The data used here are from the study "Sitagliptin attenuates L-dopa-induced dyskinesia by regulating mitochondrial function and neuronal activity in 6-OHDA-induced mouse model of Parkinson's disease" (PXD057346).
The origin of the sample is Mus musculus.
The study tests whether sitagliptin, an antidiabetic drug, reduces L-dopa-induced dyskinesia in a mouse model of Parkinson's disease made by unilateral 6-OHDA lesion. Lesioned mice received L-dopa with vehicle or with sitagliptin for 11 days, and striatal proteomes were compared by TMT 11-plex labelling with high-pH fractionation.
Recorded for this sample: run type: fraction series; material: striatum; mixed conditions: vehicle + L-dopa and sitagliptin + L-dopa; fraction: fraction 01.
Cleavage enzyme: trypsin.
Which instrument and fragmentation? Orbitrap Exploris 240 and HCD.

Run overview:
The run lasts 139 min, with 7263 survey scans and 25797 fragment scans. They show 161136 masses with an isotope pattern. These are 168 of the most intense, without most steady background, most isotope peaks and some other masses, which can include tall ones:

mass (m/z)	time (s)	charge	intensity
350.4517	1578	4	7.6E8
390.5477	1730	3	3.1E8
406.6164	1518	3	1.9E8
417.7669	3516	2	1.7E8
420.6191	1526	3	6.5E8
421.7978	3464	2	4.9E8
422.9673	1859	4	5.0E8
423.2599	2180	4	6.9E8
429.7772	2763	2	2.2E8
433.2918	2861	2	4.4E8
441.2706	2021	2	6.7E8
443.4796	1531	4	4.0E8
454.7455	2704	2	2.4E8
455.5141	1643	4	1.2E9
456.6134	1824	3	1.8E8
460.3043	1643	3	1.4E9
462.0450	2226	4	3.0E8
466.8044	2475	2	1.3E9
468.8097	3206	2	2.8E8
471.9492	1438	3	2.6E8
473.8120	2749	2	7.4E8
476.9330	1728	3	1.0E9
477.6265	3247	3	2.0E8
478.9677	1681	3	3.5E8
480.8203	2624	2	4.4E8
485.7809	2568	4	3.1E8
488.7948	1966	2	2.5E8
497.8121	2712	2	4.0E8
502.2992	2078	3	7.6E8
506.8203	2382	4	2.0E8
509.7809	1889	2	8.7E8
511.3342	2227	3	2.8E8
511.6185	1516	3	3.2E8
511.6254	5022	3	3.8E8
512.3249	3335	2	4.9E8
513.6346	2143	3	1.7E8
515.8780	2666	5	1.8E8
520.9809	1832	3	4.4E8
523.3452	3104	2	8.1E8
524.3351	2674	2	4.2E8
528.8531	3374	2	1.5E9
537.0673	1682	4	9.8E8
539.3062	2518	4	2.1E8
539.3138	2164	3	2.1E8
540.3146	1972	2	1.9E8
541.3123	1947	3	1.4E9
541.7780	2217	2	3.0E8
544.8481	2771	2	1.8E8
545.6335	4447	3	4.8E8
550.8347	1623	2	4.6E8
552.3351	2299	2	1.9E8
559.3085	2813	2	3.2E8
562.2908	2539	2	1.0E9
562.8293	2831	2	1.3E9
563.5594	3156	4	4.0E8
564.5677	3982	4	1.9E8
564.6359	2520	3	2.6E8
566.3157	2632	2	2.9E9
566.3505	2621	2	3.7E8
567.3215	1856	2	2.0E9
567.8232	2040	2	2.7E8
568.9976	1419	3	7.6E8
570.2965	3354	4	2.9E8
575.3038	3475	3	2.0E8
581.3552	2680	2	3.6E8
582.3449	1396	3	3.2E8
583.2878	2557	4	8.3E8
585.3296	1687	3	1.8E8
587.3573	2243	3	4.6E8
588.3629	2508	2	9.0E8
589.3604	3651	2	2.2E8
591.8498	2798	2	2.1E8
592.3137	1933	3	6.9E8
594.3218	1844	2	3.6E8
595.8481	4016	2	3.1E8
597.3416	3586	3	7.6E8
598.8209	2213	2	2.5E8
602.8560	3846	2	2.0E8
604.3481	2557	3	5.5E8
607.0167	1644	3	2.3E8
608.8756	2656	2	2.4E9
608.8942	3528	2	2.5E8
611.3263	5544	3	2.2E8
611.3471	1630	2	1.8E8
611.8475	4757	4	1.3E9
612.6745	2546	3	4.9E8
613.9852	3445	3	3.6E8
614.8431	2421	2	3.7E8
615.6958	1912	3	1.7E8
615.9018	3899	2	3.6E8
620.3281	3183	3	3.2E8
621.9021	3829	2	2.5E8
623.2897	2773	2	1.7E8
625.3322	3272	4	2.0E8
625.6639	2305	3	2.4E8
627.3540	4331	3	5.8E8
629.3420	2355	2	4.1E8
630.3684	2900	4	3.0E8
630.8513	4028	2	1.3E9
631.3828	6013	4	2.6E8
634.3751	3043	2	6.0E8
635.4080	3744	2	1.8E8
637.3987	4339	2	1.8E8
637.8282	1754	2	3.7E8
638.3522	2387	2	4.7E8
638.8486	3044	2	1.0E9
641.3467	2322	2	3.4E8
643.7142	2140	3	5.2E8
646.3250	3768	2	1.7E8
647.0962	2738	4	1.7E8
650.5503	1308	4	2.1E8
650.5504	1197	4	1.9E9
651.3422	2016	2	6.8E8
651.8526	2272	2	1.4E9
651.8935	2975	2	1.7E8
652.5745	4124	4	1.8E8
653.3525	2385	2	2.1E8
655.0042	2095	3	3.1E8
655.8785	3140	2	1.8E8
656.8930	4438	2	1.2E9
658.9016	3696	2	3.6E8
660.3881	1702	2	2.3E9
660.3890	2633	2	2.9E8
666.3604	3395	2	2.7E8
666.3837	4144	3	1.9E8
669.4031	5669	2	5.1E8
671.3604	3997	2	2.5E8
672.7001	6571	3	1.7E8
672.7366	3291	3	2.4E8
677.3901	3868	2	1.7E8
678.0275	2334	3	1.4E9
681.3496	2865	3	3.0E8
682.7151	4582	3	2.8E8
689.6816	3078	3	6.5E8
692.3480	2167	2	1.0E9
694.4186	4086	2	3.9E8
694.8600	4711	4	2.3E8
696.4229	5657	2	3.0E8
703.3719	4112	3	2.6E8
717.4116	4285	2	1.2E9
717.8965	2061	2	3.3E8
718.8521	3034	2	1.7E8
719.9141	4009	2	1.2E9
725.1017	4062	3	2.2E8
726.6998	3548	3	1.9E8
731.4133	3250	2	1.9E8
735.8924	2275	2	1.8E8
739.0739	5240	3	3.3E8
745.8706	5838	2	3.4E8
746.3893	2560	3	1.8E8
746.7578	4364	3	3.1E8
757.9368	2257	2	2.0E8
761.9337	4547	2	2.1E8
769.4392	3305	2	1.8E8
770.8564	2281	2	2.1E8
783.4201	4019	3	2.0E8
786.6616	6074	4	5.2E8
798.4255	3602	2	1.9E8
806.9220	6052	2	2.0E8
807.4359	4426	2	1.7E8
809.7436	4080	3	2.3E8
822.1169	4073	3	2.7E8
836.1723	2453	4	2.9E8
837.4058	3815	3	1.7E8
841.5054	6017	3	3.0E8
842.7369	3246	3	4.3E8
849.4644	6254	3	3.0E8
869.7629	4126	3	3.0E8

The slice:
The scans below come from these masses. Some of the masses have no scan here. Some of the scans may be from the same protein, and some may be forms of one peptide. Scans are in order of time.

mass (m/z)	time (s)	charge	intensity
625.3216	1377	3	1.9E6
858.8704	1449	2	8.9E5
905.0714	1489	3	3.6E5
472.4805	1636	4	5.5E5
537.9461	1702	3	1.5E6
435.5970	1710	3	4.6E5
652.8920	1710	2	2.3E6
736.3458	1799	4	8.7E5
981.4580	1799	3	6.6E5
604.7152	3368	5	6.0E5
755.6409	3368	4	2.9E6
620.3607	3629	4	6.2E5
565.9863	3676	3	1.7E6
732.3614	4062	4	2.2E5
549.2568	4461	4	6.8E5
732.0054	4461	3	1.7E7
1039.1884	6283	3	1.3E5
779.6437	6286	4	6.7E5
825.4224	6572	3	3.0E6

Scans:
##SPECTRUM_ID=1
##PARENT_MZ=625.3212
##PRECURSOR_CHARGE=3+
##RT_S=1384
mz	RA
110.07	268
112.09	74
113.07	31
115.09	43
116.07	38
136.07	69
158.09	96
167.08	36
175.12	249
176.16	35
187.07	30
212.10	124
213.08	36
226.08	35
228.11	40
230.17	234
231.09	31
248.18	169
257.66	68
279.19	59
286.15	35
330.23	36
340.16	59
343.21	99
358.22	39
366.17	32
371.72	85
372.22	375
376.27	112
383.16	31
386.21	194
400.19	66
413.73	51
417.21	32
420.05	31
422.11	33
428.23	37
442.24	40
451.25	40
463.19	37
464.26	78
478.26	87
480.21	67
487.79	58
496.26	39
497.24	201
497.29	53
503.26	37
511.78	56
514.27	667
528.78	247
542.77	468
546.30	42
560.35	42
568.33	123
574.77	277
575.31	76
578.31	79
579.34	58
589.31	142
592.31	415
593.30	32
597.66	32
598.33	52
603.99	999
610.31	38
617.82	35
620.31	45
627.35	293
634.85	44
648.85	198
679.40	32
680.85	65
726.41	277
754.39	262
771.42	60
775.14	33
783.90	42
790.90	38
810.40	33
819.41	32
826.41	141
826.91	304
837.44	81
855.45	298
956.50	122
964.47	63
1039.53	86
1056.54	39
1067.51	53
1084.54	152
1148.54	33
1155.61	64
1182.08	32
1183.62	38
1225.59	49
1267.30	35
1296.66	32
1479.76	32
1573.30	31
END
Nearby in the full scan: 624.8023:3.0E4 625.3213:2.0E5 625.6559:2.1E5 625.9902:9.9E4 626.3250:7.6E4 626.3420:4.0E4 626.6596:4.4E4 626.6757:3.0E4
Peak annotations:
| m/z | ion |
|---|---|
| 175.12 | y1 |
| 417.21 | y3 |
| 514.27 | y4 |
| 627.35 | y5 |
| 726.41 | y6 |
| 855.45 | y7 |
| 428.23 | y7++ |
| 956.50 | y8 |
| 358.22 | b1 |
| 257.66 | b2++ |
| 771.42 | b5 |
| 386.21 | b5++ |
| 1148.54 | b8 |
| 574.77 | b8++ |
| 680.85 | b10++ |
| 158.09 | y1-NH3 |
| 286.15 | y2-NH3 |
| 400.19 | y3-NH3 |
| 496.26 | y4-H2O |
| 497.24 | y4-NH3 |
| 1039.53 | y9-CH4SO |
| 1225.59 | y11-CH4SO |
| 497.29 | b2-NH3 |
| 568.33 | b3-NH3 |
| 754.39 | b5-NH3 |
| 1084.54 | b8-CH4SO |
| 330.23 | a1 |
| 603.99 | prec-CH4SO+++ |
| 340.16 | internal PNQ |
| 112.09 | immonium R-NH3 |
| 230.17 | tag ion |
Rank 1: (tmt)-QRAGEM(ox)TEVLPNQR
Certainty: 99%
Source protein: SEC14-like protein 2 (Sec14l2, Q99J08)

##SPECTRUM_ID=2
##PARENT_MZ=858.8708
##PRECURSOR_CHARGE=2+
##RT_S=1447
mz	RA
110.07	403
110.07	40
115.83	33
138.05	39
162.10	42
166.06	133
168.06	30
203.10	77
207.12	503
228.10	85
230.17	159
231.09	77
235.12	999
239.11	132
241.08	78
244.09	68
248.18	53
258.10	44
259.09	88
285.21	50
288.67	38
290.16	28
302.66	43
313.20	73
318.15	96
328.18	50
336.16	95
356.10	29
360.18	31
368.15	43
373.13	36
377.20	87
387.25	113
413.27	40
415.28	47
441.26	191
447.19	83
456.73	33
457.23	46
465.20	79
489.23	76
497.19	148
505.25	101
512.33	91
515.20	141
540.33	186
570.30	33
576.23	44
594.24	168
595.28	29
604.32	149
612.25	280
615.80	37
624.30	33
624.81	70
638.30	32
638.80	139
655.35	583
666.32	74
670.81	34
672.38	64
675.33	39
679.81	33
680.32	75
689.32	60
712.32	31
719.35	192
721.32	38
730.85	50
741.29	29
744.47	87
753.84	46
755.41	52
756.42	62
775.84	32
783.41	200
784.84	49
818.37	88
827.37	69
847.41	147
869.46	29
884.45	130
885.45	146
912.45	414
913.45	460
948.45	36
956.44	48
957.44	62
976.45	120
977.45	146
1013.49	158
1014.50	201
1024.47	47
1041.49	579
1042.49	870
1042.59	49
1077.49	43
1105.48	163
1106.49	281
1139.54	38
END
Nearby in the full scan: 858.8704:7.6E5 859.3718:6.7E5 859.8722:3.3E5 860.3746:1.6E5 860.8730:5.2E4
Peak annotations:
| m/z | ion |
|---|---|
| 515.20 | y4 |
| 612.25 | y5 |
| 741.29 | y6 |
| 377.20 | b1 |
| 505.25 | b2 |
| 604.32 | b3 |
| 719.35 | b4 |
| 847.41 | b5 |
| 976.45 | b6 |
| 1105.48 | b7 |
| 259.09 | y2-H2O |
| 497.19 | y4-H2O |
| 594.24 | y5-H2O |
| 441.26 | b2-CH4SO |
| 540.33 | b3-CH4SO |
| 655.35 | b4-CH4SO |
| 783.41 | b5-CH4SO |
| 912.45 | b6-CH4SO |
| 1041.49 | b7-CH4SO |
| 948.45 | a6 |
| 1077.49 | a7 |
| 110.07 | immonium H |
| 230.17 | tag ion |
| 913.45 | b6-CH4SO isotope |
| 977.45 | b6 isotope |
Rank 1: (tmt)-M(ox)QVDQEEPHTEE
Certainty: 99%
Source protein: Heat shock 70 kDa protein 4 (Hspa4, Q61316)

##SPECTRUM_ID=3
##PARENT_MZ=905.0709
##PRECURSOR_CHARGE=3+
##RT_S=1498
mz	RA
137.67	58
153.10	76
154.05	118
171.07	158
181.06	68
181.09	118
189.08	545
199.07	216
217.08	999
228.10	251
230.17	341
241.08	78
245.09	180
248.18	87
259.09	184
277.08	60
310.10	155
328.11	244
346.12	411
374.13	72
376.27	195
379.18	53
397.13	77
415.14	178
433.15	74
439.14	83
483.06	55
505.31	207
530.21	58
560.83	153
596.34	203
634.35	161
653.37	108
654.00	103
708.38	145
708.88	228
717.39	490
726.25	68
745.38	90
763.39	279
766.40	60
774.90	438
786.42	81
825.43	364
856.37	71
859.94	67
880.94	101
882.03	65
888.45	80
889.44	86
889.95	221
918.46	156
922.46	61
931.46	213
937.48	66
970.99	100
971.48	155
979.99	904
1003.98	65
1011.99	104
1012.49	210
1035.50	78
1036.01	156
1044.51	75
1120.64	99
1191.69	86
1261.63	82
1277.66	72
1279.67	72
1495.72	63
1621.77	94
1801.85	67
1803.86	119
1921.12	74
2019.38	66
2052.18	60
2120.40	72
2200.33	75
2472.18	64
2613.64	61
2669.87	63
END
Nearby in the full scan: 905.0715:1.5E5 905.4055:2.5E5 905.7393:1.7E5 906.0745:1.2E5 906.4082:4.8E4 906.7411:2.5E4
Peak annotations:
| m/z | ion |
|---|---|
| 376.27 | y1 |
| 505.31 | y2 |
| 634.35 | y3 |
| 763.39 | y4 |
| 1120.64 | y5 |
| 560.83 | y5++ |
| 1191.69 | y6 |
| 596.34 | y6++ |
| 653.37 | y7++ |
| 717.39 | y8++ |
| 774.90 | y9++ |
| 825.43 | y10++ |
| 889.95 | y11++ |
| 1011.99 | y13++ |
| 217.08 | b2 |
| 346.12 | b3 |
| 433.15 | b4 |
| 745.38 | y4-H2O |
| 708.38 | y8-H2O++ |
| 708.88 | y8-NH3++ |
| 766.40 | y9-NH3++ |
| 880.94 | y11-H2O++ |
| 979.99 | y13-CH4SO++ |
| 199.07 | b2-H2O |
| 328.11 | b3-H2O |
| 415.14 | b4-H2O |
| 189.08 | a2 |
| 241.08 | internal EE-H2O |
| 245.09 | internal PM(ox) |
| 259.09 | internal EE |
| 277.08 | internal M(ox)E |
| 374.13 | internal EPM(ox) |
| 230.17 | tag ion |
| 1012.49 | y13++ isotope |
Rank 1: SEESEEPM(ox)ETDQNAK(tmt)EEEK(tmt)
Certainty: 95%
Source protein: Heat shock 70 kDa protein 4 (Hspa4, Q61316)

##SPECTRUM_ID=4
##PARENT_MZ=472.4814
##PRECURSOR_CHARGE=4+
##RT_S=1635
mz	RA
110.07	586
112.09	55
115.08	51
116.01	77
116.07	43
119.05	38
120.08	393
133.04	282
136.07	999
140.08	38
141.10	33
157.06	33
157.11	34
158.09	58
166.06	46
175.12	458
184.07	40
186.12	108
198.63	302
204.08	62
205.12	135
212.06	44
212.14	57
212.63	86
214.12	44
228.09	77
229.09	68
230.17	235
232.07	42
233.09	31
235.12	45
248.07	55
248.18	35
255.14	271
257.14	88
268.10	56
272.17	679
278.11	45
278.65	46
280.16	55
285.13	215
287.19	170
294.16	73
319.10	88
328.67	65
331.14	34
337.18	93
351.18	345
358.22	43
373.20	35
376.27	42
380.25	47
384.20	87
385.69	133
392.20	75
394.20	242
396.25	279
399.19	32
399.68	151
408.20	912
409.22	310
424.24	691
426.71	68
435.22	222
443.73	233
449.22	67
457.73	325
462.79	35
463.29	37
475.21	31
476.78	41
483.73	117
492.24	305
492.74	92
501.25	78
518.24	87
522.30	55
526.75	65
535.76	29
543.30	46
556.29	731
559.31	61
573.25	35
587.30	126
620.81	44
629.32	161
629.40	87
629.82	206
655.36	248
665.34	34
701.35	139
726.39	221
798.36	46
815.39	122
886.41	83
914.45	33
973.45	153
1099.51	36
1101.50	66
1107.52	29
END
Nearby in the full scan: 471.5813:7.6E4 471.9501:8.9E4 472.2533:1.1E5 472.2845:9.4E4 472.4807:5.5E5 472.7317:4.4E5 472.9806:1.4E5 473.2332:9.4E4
Peak annotations:
| m/z | ion |
|---|---|
| 175.12 | y1 |
| 272.17 | y2 |
| 409.22 | y3 |
| 205.12 | y3++ |
| 556.29 | y4 |
| 278.65 | y4++ |
| 655.36 | y5 |
| 726.39 | y6 |
| 886.41 | y7 |
| 973.45 | y8 |
| 287.19 | b1 |
| 424.24 | b2 |
| 212.63 | b2++ |
| 587.30 | b3 |
| 294.16 | b3++ |
| 701.35 | b4 |
| 351.18 | b4++ |
| 815.39 | b5 |
| 408.20 | b5++ |
| 914.45 | b6 |
| 457.73 | b6++ |
| 501.25 | b7++ |
| 157.11 | y1-H2O |
| 158.09 | y1-NH3 |
| 255.14 | y2-NH3 |
| 392.20 | y3-NH3 |
| 798.36 | b5-NH3 |
| 399.19 | b5-H2O++ |
| 399.68 | b5-NH3++ |
| 449.22 | b6-NH3++ |
| 492.24 | b7-H2O++ |
| 492.74 | b7-NH3++ |
| 396.25 | a2 |
| 559.31 | a3 |
| 186.12 | internal NV-CO |
| 204.08 | internal C(cam)A-CO |
| 214.12 | internal NV |
| 229.09 | internal NN |
| 232.07 | internal C(cam)A |
| 235.12 | internal HP |
| 248.07 | internal SC(cam) |
| 257.14 | internal FH-CO |
| 278.11 | internal YN |
| 285.13 | internal FH |
| 319.10 | internal SC(cam)A |
| 331.14 | internal C(cam)AV |
| 384.20 | internal VFH |
| 110.07 | immonium H |
| 112.09 | immonium R-NH3 |
| 120.08 | immonium F |
| 133.04 | immonium C(cam) |
| 136.07 | immonium Y |
| 230.17 | tag ion |
Rank 1: (tmt)-GHYNNVSC(cam)AVFHPR
Certainty: 99%
Source protein: Coatomer subunit alpha (Copa, Q8CIE6)

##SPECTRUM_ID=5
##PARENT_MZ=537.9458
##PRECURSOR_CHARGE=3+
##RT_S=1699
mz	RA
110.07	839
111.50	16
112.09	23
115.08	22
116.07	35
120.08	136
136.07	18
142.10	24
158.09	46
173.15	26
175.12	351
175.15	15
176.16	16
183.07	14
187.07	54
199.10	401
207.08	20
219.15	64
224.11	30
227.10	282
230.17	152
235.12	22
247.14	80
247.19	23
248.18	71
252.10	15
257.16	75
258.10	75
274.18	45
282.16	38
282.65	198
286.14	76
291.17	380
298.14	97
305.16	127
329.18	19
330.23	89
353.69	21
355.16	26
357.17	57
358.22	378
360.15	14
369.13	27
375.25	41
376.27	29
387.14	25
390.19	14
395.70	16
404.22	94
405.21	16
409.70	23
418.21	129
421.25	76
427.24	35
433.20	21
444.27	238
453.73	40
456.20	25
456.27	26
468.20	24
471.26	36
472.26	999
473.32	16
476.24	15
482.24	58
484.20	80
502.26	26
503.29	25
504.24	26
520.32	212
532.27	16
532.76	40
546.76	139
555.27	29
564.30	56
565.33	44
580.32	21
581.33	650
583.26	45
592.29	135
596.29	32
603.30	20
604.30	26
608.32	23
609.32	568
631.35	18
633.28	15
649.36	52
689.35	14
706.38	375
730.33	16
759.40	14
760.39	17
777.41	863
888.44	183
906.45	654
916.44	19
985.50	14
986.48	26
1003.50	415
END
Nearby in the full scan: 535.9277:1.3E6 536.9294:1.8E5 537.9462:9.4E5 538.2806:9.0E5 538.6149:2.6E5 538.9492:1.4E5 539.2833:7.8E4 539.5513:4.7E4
Peak annotations:
| m/z | ion |
|---|---|
| 175.12 | y1 |
| 274.18 | y2 |
| 421.25 | y3 |
| 520.32 | y4 |
| 649.36 | y5 |
| 777.41 | y7 |
| 1003.50 | y9 |
| 502.26 | y9++ |
| 358.22 | b1 |
| 472.26 | b2 |
| 609.32 | b3 |
| 305.16 | b3++ |
| 706.38 | b4 |
| 353.69 | b4++ |
| 418.21 | b5++ |
| 906.45 | b6 |
| 453.73 | b6++ |
| 482.24 | b7++ |
| 546.76 | b8++ |
| 596.29 | b9++ |
| 158.09 | y1-NH3 |
| 257.16 | y2-NH3 |
| 404.22 | y3-NH3 |
| 503.29 | y4-NH3 |
| 631.35 | y5-H2O |
| 759.40 | y7-H2O |
| 760.39 | y7-NH3 |
| 985.50 | y9-H2O |
| 986.48 | y9-NH3 |
| 592.29 | b3-NH3 |
| 689.35 | b4-NH3 |
| 409.70 | b5-NH3++ |
| 888.44 | b6-H2O |
| 330.23 | a1 |
| 444.27 | a2 |
| 581.33 | a3 |
| 532.27 | prec-NH3+++ |
| 187.07 | internal GE |
| 199.10 | internal PE-CO |
| 219.15 | internal VF-CO |
| 224.11 | internal NH-CO |
| 227.10 | internal PE |
| 235.12 | internal HP |
| 247.14 | internal VF |
| 252.10 | internal NH |
| 258.10 | internal EAG |
| 286.14 | internal GEV |
| 298.14 | internal PEA |
| 355.16 | internal PEAG |
| 357.17 | internal AGEV |
| 387.14 | internal EAGE |
| 433.20 | internal GEVF |
| 484.20 | internal PEAGE |
| 583.26 | internal PEAGEV |
| 110.07 | immonium H |
| 112.09 | immonium R-NH3 |
| 120.08 | immonium F |
| 230.17 | tag ion |
Rank 1: (tmt)-QNHPEAGEVFVR
Certainty: 99%
Source protein: Histone lysine acetyltransferase CREBBP (Crebbp, P45481)

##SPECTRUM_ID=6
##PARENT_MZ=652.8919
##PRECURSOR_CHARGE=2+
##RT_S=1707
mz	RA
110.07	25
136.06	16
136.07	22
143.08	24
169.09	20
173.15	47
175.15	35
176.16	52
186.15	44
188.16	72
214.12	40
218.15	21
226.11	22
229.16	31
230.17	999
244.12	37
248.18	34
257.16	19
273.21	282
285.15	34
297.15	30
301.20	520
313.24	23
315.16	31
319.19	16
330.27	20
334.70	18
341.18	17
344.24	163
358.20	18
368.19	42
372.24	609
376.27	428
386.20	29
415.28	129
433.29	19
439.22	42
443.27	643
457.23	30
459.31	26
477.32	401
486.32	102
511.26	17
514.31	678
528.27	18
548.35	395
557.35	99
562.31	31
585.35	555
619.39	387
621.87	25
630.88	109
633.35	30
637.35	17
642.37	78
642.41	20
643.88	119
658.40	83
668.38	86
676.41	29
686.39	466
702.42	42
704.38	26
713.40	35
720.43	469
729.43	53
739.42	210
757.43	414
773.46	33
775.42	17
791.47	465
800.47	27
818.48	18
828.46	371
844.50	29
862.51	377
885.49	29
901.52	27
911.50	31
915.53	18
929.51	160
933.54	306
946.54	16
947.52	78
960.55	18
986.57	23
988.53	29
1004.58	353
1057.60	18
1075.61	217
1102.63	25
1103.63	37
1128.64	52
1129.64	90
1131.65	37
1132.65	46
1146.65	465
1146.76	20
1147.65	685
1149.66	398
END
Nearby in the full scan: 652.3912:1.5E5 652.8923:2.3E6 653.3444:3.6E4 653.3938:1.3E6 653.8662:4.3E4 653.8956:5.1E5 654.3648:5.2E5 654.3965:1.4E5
Peak annotations:
| m/z | ion |
|---|---|
| 376.27 | y1 |
| 477.32 | y2 |
| 548.35 | y3 |
| 619.39 | y4 |
| 720.43 | y5 |
| 791.47 | y6 |
| 862.51 | y7 |
| 933.54 | y8 |
| 1004.58 | y9 |
| 301.20 | b1 |
| 372.24 | b2 |
| 443.27 | b3 |
| 514.31 | b4 |
| 585.35 | b5 |
| 686.39 | b6 |
| 757.43 | b7 |
| 828.46 | b8 |
| 929.51 | b9 |
| 459.31 | y2-H2O |
| 702.42 | y5-H2O |
| 773.46 | y6-H2O |
| 844.50 | y7-H2O |
| 915.53 | y8-H2O |
| 986.57 | y9-H2O |
| 668.38 | b6-H2O |
| 739.42 | b7-H2O |
| 911.50 | b9-H2O |
| 273.21 | a1 |
| 344.24 | a2 |
| 415.28 | a3 |
| 486.32 | a4 |
| 557.35 | a5 |
| 658.40 | a6 |
| 729.43 | a7 |
| 800.47 | a8 |
| 901.52 | a9 |
| 643.88 | prec-H2O++ |
| 143.08 | internal AA |
| 214.12 | internal AAA |
| 226.11 | internal AAT-H2O |
| 244.12 | internal AAT |
| 285.15 | internal AAAA |
| 315.16 | internal AAAT |
| 230.17 | tag ion |
Rank 1: (tmt)-AAAAATAATK(tmt)
Certainty: 99%
Source protein: Very-long-chain (3R)-3-hydroxyacyl-CoA dehydratase 2 (Hacd2, Q9D3B1)

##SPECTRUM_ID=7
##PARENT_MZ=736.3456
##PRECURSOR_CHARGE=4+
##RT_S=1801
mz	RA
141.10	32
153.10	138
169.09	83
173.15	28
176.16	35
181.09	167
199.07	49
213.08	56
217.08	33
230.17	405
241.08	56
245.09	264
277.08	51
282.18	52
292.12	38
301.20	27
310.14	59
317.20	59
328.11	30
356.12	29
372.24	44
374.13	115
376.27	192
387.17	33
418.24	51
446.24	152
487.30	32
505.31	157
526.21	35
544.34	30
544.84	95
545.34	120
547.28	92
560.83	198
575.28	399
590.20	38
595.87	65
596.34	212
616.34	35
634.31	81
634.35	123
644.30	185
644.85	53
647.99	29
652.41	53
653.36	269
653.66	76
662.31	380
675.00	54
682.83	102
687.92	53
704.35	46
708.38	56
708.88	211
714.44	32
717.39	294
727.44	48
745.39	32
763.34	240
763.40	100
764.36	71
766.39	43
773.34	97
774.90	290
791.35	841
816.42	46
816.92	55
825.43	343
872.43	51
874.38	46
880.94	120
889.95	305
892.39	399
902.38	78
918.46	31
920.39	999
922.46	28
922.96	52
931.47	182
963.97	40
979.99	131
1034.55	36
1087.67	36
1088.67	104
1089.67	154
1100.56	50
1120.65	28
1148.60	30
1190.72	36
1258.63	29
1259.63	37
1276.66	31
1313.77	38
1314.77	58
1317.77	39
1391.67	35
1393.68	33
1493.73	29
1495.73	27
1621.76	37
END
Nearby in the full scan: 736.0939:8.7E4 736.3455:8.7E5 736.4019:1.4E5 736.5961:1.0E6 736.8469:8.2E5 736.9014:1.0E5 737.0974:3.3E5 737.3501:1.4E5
Relative to scan 3, the neutral mass is about 229.16 Da heavier. Shared peaks include scan 3's y5, y5++, y6++, y7++, y8++, y9++, y10++ and y11++. Moved by the same mass: scan 3's b2 to 446.24, b3 to 575.28, b4 to 662.31.
Peak annotations:
| m/z | ion |
|---|---|
| 376.27 | y1 |
| 505.31 | y2 |
| 634.35 | y3 |
| 763.40 | y4 |
| 1120.65 | y5 |
| 560.83 | y5++ |
| 596.34 | y6++ |
| 653.36 | y7++ |
| 717.39 | y8++ |
| 774.90 | y9++ |
| 825.43 | y10++ |
| 889.95 | y11++ |
| 675.00 | y13+++ |
| 317.20 | b1 |
| 446.24 | b2 |
| 575.28 | b3 |
| 662.31 | b4 |
| 791.35 | b5 |
| 920.39 | b6 |
| 487.30 | y2-H2O |
| 616.34 | y3-H2O |
| 644.85 | y7-NH3++ |
| 708.38 | y8-H2O++ |
| 708.88 | y8-NH3++ |
| 766.39 | y9-NH3++ |
| 816.42 | y10-H2O++ |
| 816.92 | y10-NH3++ |
| 880.94 | y11-H2O++ |
| 644.30 | b4-H2O |
| 773.34 | b5-H2O |
| 902.38 | b6-H2O |
| 418.24 | a2 |
| 547.28 | a3 |
| 634.31 | a4 |
| 892.39 | a6 |
| 199.07 | internal ES-H2O |
| 217.08 | internal ES |
| 245.09 | internal PM(ox) |
| 277.08 | internal M(ox)E |
| 356.12 | internal EPM(ox)-H2O |
| 374.13 | internal EPM(ox) |
| 590.20 | internal PM(ox)ETD |
| 230.17 | tag ion |
Rank 1: (tmt)-SEESEEPM(ox)ETDQNAK(tmt)EEEK(tmt)
Certainty: 99%
Source protein: Heat shock 70 kDa protein 4 (Hspa4, Q61316)

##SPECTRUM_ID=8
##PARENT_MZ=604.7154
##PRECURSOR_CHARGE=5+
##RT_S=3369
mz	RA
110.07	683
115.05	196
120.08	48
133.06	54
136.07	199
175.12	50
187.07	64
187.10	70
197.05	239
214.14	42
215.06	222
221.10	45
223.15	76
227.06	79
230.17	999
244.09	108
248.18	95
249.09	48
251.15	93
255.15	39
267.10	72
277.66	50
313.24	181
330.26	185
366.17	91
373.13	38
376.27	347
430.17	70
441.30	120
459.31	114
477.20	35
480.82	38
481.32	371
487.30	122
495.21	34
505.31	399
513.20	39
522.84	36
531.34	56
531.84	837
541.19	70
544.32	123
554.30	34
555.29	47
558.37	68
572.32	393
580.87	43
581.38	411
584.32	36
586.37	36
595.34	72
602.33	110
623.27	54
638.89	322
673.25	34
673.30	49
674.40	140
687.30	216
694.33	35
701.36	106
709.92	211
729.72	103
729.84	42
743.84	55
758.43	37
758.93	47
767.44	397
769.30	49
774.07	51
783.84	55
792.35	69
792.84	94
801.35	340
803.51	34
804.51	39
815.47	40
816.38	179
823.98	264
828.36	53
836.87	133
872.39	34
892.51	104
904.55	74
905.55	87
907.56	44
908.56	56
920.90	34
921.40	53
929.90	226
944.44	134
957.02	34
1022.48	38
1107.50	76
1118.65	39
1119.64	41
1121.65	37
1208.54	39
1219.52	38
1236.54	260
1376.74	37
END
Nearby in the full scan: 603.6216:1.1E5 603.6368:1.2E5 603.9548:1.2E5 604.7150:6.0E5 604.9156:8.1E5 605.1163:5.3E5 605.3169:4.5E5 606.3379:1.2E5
Peak annotations:
| m/z | ion |
|---|---|
| 376.27 | y1 |
| 505.31 | y2 |
| 481.32 | y4++ |
| 531.84 | y5++ |
| 581.38 | y6++ |
| 638.89 | y7++ |
| 674.40 | y8++ |
| 709.92 | y9++ |
| 767.44 | y10++ |
| 823.98 | y11++ |
| 892.51 | y12++ |
| 595.34 | y12+++ |
| 957.02 | y13++ |
| 572.32 | b2 |
| 701.36 | b3 |
| 816.38 | b4 |
| 944.44 | b5 |
| 1107.50 | b6 |
| 1236.54 | b7 |
| 687.30 | b8++ |
| 743.84 | b9++ |
| 801.35 | b10++ |
| 836.87 | b11++ |
| 872.39 | b12++ |
| 929.90 | b13++ |
| 487.30 | y2-H2O |
| 586.37 | y3-H2O |
| 522.84 | y5-H2O++ |
| 758.43 | y10-H2O++ |
| 815.47 | y11-NH3++ |
| 554.30 | b2-H2O |
| 555.29 | b2-NH3 |
| 277.66 | b2-H2O++ |
| 1219.52 | b7-NH3 |
| 792.35 | b10-H2O++ |
| 792.84 | b10-NH3++ |
| 828.36 | b11-NH3++ |
| 920.90 | b13-H2O++ |
| 921.40 | b13-NH3++ |
| 544.32 | a2 |
| 1208.54 | a7 |
| 187.07 | internal DA |
| 223.15 | internal HL-CO |
| 244.09 | internal DQ |
| 249.09 | internal EH-H2O |
| 251.15 | internal HL |
| 267.10 | internal EH |
| 366.17 | internal HLD |
| 373.13 | internal EDQ |
| 430.17 | internal YEH |
| 441.30 | internal TK(tmt)-H2O |
| 459.31 | internal TK(tmt) |
| 495.21 | internal EHLD |
| 558.37 | internal VTK(tmt) |
| 110.07 | immonium H |
| 136.07 | immonium Y |
| 230.17 | tag ion |
| 758.93 | y10-H2O++ isotope |
Rank 1: (tmt)-NK(succ)EDQYEHLDAADVTK(tmt)VEK(tmt)
Certainty: 90%
Source protein: Heat shock 70 kDa protein 4 (Hspa4, Q61316)

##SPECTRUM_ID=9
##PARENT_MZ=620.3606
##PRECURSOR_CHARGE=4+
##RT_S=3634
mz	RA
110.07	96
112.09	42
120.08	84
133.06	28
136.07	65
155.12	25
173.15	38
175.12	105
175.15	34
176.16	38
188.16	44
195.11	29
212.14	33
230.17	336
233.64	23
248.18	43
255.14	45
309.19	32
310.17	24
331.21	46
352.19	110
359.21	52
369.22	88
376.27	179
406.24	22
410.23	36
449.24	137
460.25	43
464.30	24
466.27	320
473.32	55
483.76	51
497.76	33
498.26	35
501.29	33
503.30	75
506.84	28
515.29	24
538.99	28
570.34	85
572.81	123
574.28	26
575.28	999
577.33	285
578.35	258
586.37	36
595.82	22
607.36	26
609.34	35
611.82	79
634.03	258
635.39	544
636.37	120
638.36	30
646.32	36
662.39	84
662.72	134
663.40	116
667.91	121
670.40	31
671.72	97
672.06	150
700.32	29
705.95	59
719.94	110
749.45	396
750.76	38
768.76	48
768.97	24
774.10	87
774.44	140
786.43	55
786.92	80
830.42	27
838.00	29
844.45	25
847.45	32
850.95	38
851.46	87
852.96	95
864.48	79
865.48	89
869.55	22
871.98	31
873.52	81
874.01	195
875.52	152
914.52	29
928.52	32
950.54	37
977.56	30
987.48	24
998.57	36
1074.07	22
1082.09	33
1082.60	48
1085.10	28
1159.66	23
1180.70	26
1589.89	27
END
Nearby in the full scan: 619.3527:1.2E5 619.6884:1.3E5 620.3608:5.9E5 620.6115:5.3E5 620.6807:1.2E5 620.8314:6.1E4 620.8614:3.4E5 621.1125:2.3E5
Peak annotations:
| m/z | ion |
|---|---|
| 175.12 | y1 |
| 369.22 | y3 |
| 466.27 | y4 |
| 233.64 | y4++ |
| 636.37 | y6 |
| 749.45 | y7 |
| 864.48 | y8 |
| 977.56 | y9 |
| 667.91 | y10++ |
| 635.39 | y13+++ |
| 359.21 | b1 |
| 460.25 | b2 |
| 575.28 | b3 |
| 515.29 | b5++ |
| 572.81 | b6++ |
| 501.29 | b7+++ |
| 538.99 | b8+++ |
| 865.48 | b9++ |
| 577.33 | b9+++ |
| 950.54 | b11++ |
| 634.03 | b11+++ |
| 671.72 | b12+++ |
| 255.14 | y2-NH3 |
| 352.19 | y3-NH3 |
| 449.24 | y4-NH3 |
| 847.45 | y8-NH3 |
| 998.57 | b12-NH3++ |
| 331.21 | a1 |
| 195.11 | internal PP |
| 570.34 | internal DPK(tmt) |
| 586.37 | internal DK(tmt)I |
| 112.09 | immonium R-NH3 |
| 230.17 | tag ion |
| 672.06 | b12+++ isotope |
Rank 1: (tmt)-ETDPK(tmt)DK(tmt)IDIGLPPPR
Certainty: 99%
Source protein: Large ribosomal subunit protein mL38 (Mrpl38, Q8K2M0)

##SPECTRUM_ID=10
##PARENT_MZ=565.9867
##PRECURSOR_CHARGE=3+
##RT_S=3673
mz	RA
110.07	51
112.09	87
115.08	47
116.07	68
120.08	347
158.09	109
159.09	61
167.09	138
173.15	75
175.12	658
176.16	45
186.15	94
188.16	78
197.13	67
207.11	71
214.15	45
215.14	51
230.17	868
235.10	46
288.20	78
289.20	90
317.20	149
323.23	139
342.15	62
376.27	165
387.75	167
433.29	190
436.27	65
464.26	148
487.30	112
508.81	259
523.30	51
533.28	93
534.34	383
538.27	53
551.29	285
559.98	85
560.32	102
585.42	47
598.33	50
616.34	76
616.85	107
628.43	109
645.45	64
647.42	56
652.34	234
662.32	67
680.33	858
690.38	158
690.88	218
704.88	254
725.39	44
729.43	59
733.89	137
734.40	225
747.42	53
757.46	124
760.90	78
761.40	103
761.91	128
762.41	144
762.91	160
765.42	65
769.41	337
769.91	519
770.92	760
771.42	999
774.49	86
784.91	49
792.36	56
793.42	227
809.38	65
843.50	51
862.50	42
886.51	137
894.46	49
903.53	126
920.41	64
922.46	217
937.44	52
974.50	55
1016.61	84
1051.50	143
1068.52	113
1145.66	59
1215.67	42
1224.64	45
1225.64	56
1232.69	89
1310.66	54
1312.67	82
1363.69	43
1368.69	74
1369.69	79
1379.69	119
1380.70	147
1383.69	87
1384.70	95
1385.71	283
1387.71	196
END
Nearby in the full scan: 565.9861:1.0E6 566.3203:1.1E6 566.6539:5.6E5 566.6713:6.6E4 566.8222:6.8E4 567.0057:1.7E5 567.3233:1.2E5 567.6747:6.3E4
Peak annotations:
| m/z | ion |
|---|---|
| 175.12 | y1 |
| 288.20 | y2 |
| 645.45 | y3 |
| 323.23 | y3++ |
| 774.49 | y4 |
| 387.75 | y4++ |
| 903.53 | y5 |
| 1016.61 | y6 |
| 508.81 | y6++ |
| 1145.66 | y7 |
| 1232.69 | y8 |
| 616.85 | y8++ |
| 690.38 | y9++ |
| 317.20 | b1 |
| 464.26 | b2 |
| 551.29 | b3 |
| 680.33 | b4 |
| 793.42 | b5 |
| 922.46 | b6 |
| 1051.50 | b7 |
| 704.88 | b8++ |
| 158.09 | y1-NH3 |
| 628.43 | y3-NH3 |
| 757.46 | y4-NH3 |
| 886.51 | y5-NH3 |
| 1215.67 | y8-NH3 |
| 533.28 | b3-H2O |
| 662.32 | b4-H2O |
| 289.20 | a1 |
| 436.27 | a2 |
| 523.30 | a3 |
| 652.34 | a4 |
| 765.42 | a5 |
| 894.46 | a6 |
| 559.98 | prec-H2O+++ |
| 598.33 | internal EEK(tmt)-H2O |
| 616.34 | internal EEK(tmt) |
| 729.43 | internal LEEK(tmt) |
| 112.09 | immonium R-NH3 |
| 120.08 | immonium F |
| 230.17 | tag ion |
| 560.32 | prec-H2O+++ isotope |
| 690.88 | y9++ isotope |
Rank 1: (tmt)-SFSELEEK(tmt)IR
Certainty: 99%
Source protein: Serine/threonine-protein kinase ULK3 (Ulk3, Q3U3Q1)

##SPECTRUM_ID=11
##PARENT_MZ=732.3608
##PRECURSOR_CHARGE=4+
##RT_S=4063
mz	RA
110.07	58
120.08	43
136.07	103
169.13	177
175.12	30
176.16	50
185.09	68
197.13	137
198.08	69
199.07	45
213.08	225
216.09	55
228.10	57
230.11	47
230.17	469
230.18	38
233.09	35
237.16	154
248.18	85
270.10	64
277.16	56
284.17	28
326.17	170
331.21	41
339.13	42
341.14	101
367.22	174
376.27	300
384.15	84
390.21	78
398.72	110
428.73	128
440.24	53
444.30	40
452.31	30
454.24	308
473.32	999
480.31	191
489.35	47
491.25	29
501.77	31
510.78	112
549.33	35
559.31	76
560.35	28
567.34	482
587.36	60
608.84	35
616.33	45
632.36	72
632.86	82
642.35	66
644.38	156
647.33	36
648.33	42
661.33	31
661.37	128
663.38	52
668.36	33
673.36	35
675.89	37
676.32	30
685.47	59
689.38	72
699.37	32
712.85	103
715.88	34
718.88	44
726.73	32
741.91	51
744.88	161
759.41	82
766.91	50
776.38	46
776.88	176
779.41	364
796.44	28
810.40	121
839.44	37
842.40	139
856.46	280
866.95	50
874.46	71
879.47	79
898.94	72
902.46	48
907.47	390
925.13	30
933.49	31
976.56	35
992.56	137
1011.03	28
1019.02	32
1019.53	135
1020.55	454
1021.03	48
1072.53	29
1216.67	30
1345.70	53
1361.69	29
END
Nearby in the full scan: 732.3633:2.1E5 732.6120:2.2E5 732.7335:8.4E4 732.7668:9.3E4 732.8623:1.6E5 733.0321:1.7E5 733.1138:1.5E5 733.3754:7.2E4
Peak annotations:
| m/z | ion |
|---|---|
| 376.27 | y1 |
| 473.32 | y2 |
| 237.16 | y2++ |
| 587.36 | y3 |
| 644.38 | y4 |
| 759.41 | y5 |
| 856.46 | y6 |
| 428.73 | y6++ |
| 1072.53 | y8 |
| 367.22 | b1 |
| 480.31 | b2 |
| 567.34 | b3 |
| 284.17 | b3++ |
| 779.41 | b5 |
| 390.21 | b5++ |
| 907.47 | b6 |
| 454.24 | b6++ |
| 1020.55 | b7 |
| 510.78 | b7++ |
| 559.31 | b8++ |
| 1216.67 | b9 |
| 608.84 | b9++ |
| 1345.70 | b10 |
| 673.36 | b10++ |
| 839.44 | y6-NH3 |
| 549.33 | b3-H2O |
| 501.77 | b7-H2O++ |
| 452.31 | a2 |
| 879.47 | a6 |
| 992.56 | a7 |
| 169.13 | internal PV-CO |
| 185.09 | internal SP |
| 197.13 | internal PV |
| 198.08 | internal GGT-H2O |
| 213.08 | internal PD |
| 216.09 | internal GGT |
| 233.09 | internal TM |
| 270.10 | internal PDG |
| 326.17 | internal PVE |
| 341.14 | internal PDQ |
| 384.15 | internal PDGN |
| 110.07 | immonium H |
| 136.07 | immonium Y |
| 230.17 | tag ion |
Rank 1: (tmt)-HISPDQLPVEYGGTMTDPDGNPK(tmt)
Certainty: 99%
Source protein: SEC14-like protein 2 (Sec14l2, Q99J08)

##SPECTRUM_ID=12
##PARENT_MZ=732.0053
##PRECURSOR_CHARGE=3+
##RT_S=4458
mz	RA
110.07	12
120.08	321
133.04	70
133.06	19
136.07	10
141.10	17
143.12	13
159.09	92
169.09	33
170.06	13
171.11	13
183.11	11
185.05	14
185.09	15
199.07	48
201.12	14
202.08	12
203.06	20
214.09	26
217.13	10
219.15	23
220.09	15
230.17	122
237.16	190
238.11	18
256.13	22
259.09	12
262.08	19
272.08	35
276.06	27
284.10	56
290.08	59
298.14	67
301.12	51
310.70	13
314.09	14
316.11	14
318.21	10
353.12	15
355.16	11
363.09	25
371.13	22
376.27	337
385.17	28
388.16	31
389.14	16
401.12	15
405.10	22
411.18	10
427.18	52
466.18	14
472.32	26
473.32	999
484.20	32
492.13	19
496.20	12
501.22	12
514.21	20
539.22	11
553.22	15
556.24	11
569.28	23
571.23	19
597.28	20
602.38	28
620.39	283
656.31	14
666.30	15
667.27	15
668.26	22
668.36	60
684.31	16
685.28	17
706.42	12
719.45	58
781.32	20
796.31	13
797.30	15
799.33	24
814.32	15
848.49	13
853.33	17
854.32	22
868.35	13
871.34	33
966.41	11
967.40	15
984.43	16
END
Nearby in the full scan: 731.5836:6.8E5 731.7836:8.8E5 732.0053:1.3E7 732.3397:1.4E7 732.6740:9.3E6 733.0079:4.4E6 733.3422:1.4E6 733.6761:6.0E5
Peak annotations:
| m/z | ion |
|---|---|
| 376.27 | y1 |
| 473.32 | y2 |
| 237.16 | y2++ |
| 620.39 | y3 |
| 310.70 | y3++ |
| 719.45 | y4 |
| 848.49 | y5 |
| 301.12 | b2 |
| 388.16 | b3 |
| 556.24 | b5 |
| 685.28 | b6 |
| 814.32 | b7 |
| 871.34 | b8 |
| 984.43 | b9 |
| 602.38 | y3-H2O |
| 597.28 | y8-NH3++ |
| 284.10 | b2-NH3 |
| 371.13 | b3-NH3 |
| 539.22 | b5-NH3 |
| 667.27 | b6-H2O |
| 668.26 | b6-NH3 |
| 796.31 | b7-H2O |
| 797.30 | b7-NH3 |
| 853.33 | b8-H2O |
| 854.32 | b8-NH3 |
| 966.41 | b9-H2O |
| 967.40 | b9-NH3 |
| 141.10 | internal PA-CO |
| 143.12 | internal GL-CO |
| 169.09 | internal PA |
| 171.11 | internal GL |
| 183.11 | internal LS-H2O |
| 185.05 | internal SD-H2O |
| 185.09 | internal SP |
| 201.12 | internal LS |
| 202.08 | internal NS |
| 203.06 | internal SD |
| 238.11 | internal SPA-H2O |
| 256.13 | internal SPA |
| 259.09 | internal EE |
| 262.08 | internal C(cam)E-CO |
| 276.06 | internal DC(cam) |
| 290.08 | internal C(cam)E |
| 298.14 | internal PAE |
| 316.11 | internal EEG |
| 363.09 | internal SDC(cam) |
| 385.17 | internal SPAE |
| 389.14 | internal C(cam)EV |
| 405.10 | internal DC(cam)E |
| 427.18 | internal PAEE |
| 484.20 | internal PAEEG |
| 492.13 | internal SDC(cam)E |
| 120.08 | immonium F |
| 133.04 | immonium C(cam) |
| 159.09 | immonium W |
| 230.17 | tag ion |
Rank 1: WNSPAEEGLSDC(cam)EVFPK(tmt)
Certainty: 99%
Source protein: Heat shock 70 kDa protein 4 (Hspa4, Q61316)

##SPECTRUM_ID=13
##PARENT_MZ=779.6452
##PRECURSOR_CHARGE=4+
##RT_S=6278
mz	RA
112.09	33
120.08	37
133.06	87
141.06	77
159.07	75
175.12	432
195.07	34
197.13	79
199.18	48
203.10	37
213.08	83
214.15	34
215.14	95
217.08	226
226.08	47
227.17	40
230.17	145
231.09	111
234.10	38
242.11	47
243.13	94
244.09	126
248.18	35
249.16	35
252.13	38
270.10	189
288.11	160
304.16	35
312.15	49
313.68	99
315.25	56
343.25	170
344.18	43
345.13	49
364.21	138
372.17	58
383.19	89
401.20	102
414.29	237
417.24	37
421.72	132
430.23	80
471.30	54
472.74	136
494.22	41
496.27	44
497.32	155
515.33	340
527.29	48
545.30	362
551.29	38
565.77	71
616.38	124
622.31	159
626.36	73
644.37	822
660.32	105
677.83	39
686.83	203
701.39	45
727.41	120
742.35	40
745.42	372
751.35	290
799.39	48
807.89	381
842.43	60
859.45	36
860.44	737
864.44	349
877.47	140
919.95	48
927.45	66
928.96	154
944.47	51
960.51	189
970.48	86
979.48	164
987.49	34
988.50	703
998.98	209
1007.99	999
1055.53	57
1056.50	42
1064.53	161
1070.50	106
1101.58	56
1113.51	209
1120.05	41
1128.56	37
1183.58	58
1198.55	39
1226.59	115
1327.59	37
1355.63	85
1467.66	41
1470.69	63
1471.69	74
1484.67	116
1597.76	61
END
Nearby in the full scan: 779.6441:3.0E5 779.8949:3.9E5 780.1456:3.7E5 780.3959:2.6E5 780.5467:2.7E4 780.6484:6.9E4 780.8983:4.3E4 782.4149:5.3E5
Peak annotations:
| m/z | ion |
|---|---|
| 175.12 | y1 |
| 304.16 | y2 |
| 417.24 | y3 |
| 545.30 | y4 |
| 660.32 | y5 |
| 944.47 | y7 |
| 472.74 | y7++ |
| 565.77 | y9++ |
| 622.31 | y10++ |
| 686.83 | y11++ |
| 751.35 | y12++ |
| 807.89 | y13++ |
| 864.44 | y14++ |
| 928.96 | y15++ |
| 979.48 | y16++ |
| 1007.99 | y17++ |
| 1064.53 | y18++ |
| 1128.56 | y19++ |
| 343.25 | b1 |
| 414.29 | b2 |
| 515.33 | b3 |
| 644.37 | b4 |
| 745.42 | b5 |
| 860.44 | b6 |
| 988.50 | b7 |
| 1101.58 | b8 |
| 527.29 | y4-H2O |
| 799.39 | y6-NH3 |
| 927.45 | y7-NH3 |
| 1056.50 | y8-NH3 |
| 1113.51 | y9-NH3 |
| 1226.59 | y10-NH3 |
| 1355.63 | y11-NH3 |
| 677.83 | y11-H2O++ |
| 1484.67 | y12-NH3 |
| 742.35 | y12-H2O++ |
| 1597.76 | y13-NH3 |
| 919.95 | y15-H2O++ |
| 970.48 | y16-H2O++ |
| 998.98 | y17-H2O++ |
| 1055.53 | y18-H2O++ |
| 1120.05 | y19-NH3++ |
| 497.32 | b3-H2O |
| 626.36 | b4-H2O |
| 727.41 | b5-H2O |
| 842.43 | b6-H2O |
| 315.25 | a1 |
| 616.38 | a4 |
| 960.51 | a7 |
| 141.06 | internal GT-H2O |
| 159.07 | internal GT |
| 199.18 | internal II-CO |
| 203.10 | internal TE-CO |
| 213.08 | internal TE-H2O |
| 215.14 | internal EI-CO |
| 217.08 | internal TD |
| 227.17 | internal II |
| 231.09 | internal TE |
| 243.13 | internal EI |
| 244.09 | internal DQ |
| 270.10 | internal GTE-H2O |
| 288.11 | internal GTE |
| 344.18 | internal TEI |
| 345.13 | internal TDQ |
| 372.17 | internal IEE |
| 401.20 | internal IGTE |
| 112.09 | immonium R-NH3 |
| 230.17 | tag ion |
Rank 1: (tmt)-IATETDQIGTEIIEELGEQRDQLER
Certainty: 99%
Source protein: Vesicle transport through interaction with t-SNAREs homolog 1B (Vti1b, O88384)

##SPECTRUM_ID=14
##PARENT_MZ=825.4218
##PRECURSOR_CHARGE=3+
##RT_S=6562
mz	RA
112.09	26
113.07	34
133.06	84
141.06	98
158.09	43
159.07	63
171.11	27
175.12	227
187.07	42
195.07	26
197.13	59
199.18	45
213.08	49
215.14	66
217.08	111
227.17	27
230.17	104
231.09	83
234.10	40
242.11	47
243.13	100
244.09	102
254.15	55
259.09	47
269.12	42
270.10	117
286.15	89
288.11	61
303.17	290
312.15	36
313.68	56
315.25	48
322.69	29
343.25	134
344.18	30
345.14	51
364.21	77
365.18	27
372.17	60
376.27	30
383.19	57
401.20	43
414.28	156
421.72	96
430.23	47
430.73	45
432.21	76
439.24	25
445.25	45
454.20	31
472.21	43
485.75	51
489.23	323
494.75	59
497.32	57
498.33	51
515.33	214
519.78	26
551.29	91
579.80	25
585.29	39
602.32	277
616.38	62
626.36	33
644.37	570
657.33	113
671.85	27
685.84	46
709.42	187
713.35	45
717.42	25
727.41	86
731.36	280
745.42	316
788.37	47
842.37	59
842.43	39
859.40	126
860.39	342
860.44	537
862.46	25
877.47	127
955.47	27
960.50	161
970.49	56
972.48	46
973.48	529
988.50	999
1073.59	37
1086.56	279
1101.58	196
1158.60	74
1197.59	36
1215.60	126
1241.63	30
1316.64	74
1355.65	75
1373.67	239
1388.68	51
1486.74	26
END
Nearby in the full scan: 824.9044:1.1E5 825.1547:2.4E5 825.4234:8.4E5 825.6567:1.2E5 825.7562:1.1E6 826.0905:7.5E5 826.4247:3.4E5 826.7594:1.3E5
Against scan 13, the neutral mass is about 641.31 Da lighter. Shared peaks include scan 13's b2, b3, b4, b5, b6, b7, b8 and y1. Shifted by that mass: that scan's y7 to 303.17 (y2 here).
Peak annotations:
| m/z | ion |
|---|---|
| 175.12 | y1 |
| 303.17 | y2 |
| 432.21 | y3 |
| 489.23 | y4 |
| 602.32 | y5 |
| 731.36 | y6 |
| 860.39 | y7 |
| 973.48 | y8 |
| 1086.56 | y9 |
| 1215.60 | y10 |
| 1316.64 | y11 |
| 1373.67 | y12 |
| 1486.74 | y13 |
| 343.25 | b1 |
| 414.28 | b2 |
| 515.33 | b3 |
| 644.37 | b4 |
| 745.42 | b5 |
| 860.44 | b6 |
| 988.50 | b7 |
| 1101.58 | b8 |
| 1158.60 | b9 |
| 1388.68 | b11 |
| 158.09 | y1-NH3 |
| 286.15 | y2-NH3 |
| 472.21 | y4-NH3 |
| 585.29 | y5-NH3 |
| 713.35 | y6-H2O |
| 955.47 | y8-H2O |
| 1197.59 | y10-H2O |
| 1355.65 | y12-H2O |
| 497.32 | b3-H2O |
| 626.36 | b4-H2O |
| 727.41 | b5-H2O |
| 842.43 | b6-H2O |
| 970.49 | b7-H2O |
| 1241.63 | b10-H2O |
| 315.25 | a1 |
| 616.38 | a4 |
| 717.42 | a5 |
| 960.50 | a7 |
| 1073.59 | a8 |
| 141.06 | internal GT-H2O |
| 159.07 | internal GT |
| 171.11 | internal IG |
| 187.07 | internal GE |
| 199.18 | internal II-CO |
| 213.08 | internal TE-H2O |
| 215.14 | internal EI-CO |
| 217.08 | internal TD |
| 227.17 | internal II |
| 231.09 | internal TE |
| 243.13 | internal EI |
| 244.09 | internal DQ |
| 259.09 | internal EE |
| 270.10 | internal GTE-H2O |
| 288.11 | internal GTE |
| 344.18 | internal TEI |
| 345.14 | internal TDQ |
| 372.17 | internal IEE |
| 401.20 | internal IGTE |
| 112.09 | immonium R-NH3 |
| 230.17 | tag ion |
Rank 1: (tmt)-IATETDQIGTEIIEELGEQR
Certainty: 99%
Source protein: Vesicle transport through interaction with t-SNAREs homolog 1B (Vti1b, O88384)

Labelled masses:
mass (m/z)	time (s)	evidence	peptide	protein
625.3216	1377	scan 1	(tmt)-QRAGEM(ox)TEVLPNQR	Sec14l2
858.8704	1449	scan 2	(tmt)-M(ox)QVDQEEPHTEE	Hspa4
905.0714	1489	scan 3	SEESEEPM(ox)ETDQNAK(tmt)EEEK(tmt)	Hspa4
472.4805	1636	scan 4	(tmt)-GHYNNVSC(cam)AVFHPR	Copa
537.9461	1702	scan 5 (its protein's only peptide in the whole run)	(tmt)-QNHPEAGEVFVR	Crebbp (rests on one peptide)
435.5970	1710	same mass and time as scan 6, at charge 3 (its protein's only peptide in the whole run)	(tmt)-AAAAATAATK(tmt)	Hacd2 (rests on one peptide)
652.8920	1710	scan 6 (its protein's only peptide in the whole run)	(tmt)-AAAAATAATK(tmt)	Hacd2 (rests on one peptide)
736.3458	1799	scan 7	(tmt)-SEESEEPM(ox)ETDQNAK(tmt)EEEK(tmt)	Hspa4
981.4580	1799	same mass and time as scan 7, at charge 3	(tmt)-SEESEEPM(ox)ETDQNAK(tmt)EEEK(tmt)	Hspa4
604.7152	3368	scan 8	(tmt)-NK(succ)EDQYEHLDAADVTK(tmt)VEK(tmt)	Hspa4
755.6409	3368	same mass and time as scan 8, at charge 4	(tmt)-NK(succ)EDQYEHLDAADVTK(tmt)VEK(tmt)	Hspa4
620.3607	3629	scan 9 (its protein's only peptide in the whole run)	(tmt)-ETDPK(tmt)DK(tmt)IDIGLPPPR	Mrpl38 (rests on one peptide)
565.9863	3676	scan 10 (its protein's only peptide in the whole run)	(tmt)-SFSELEEK(tmt)IR	Ulk3 (rests on one peptide)
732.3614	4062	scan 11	(tmt)-HISPDQLPVEYGGTMTDPDGNPK(tmt)	Sec14l2
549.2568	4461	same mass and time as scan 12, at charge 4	WNSPAEEGLSDC(cam)EVFPK(tmt)	Hspa4
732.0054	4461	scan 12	WNSPAEEGLSDC(cam)EVFPK(tmt)	Hspa4
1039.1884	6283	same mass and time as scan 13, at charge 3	(tmt)-IATETDQIGTEIIEELGEQRDQLER	Vti1b
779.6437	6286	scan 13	(tmt)-IATETDQIGTEIIEELGEQRDQLER	Vti1b
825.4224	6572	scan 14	(tmt)-IATETDQIGTEIIEELGEQR	Vti1b

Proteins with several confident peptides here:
- Scans 1 and 11: 2 peptides of SEC14-like protein 2 (Sec14l2, Q99J08). These scans cover residues 231-253 and 328-341 of its 403 residues.
- Scans 2, 3, 7, 8 and 12: 4 peptides of Heat shock 70 kDa protein 4 (Hspa4, Q61316). These scans cover residues 406-422, 503-533 and 719-737 of its 841 residues.
- Scans 13 and 14: 2 peptides of Vesicle transport through interaction with t-SNAREs homolog 1B (Vti1b, O88384). These scans cover residues 152-176 of its 232 residues.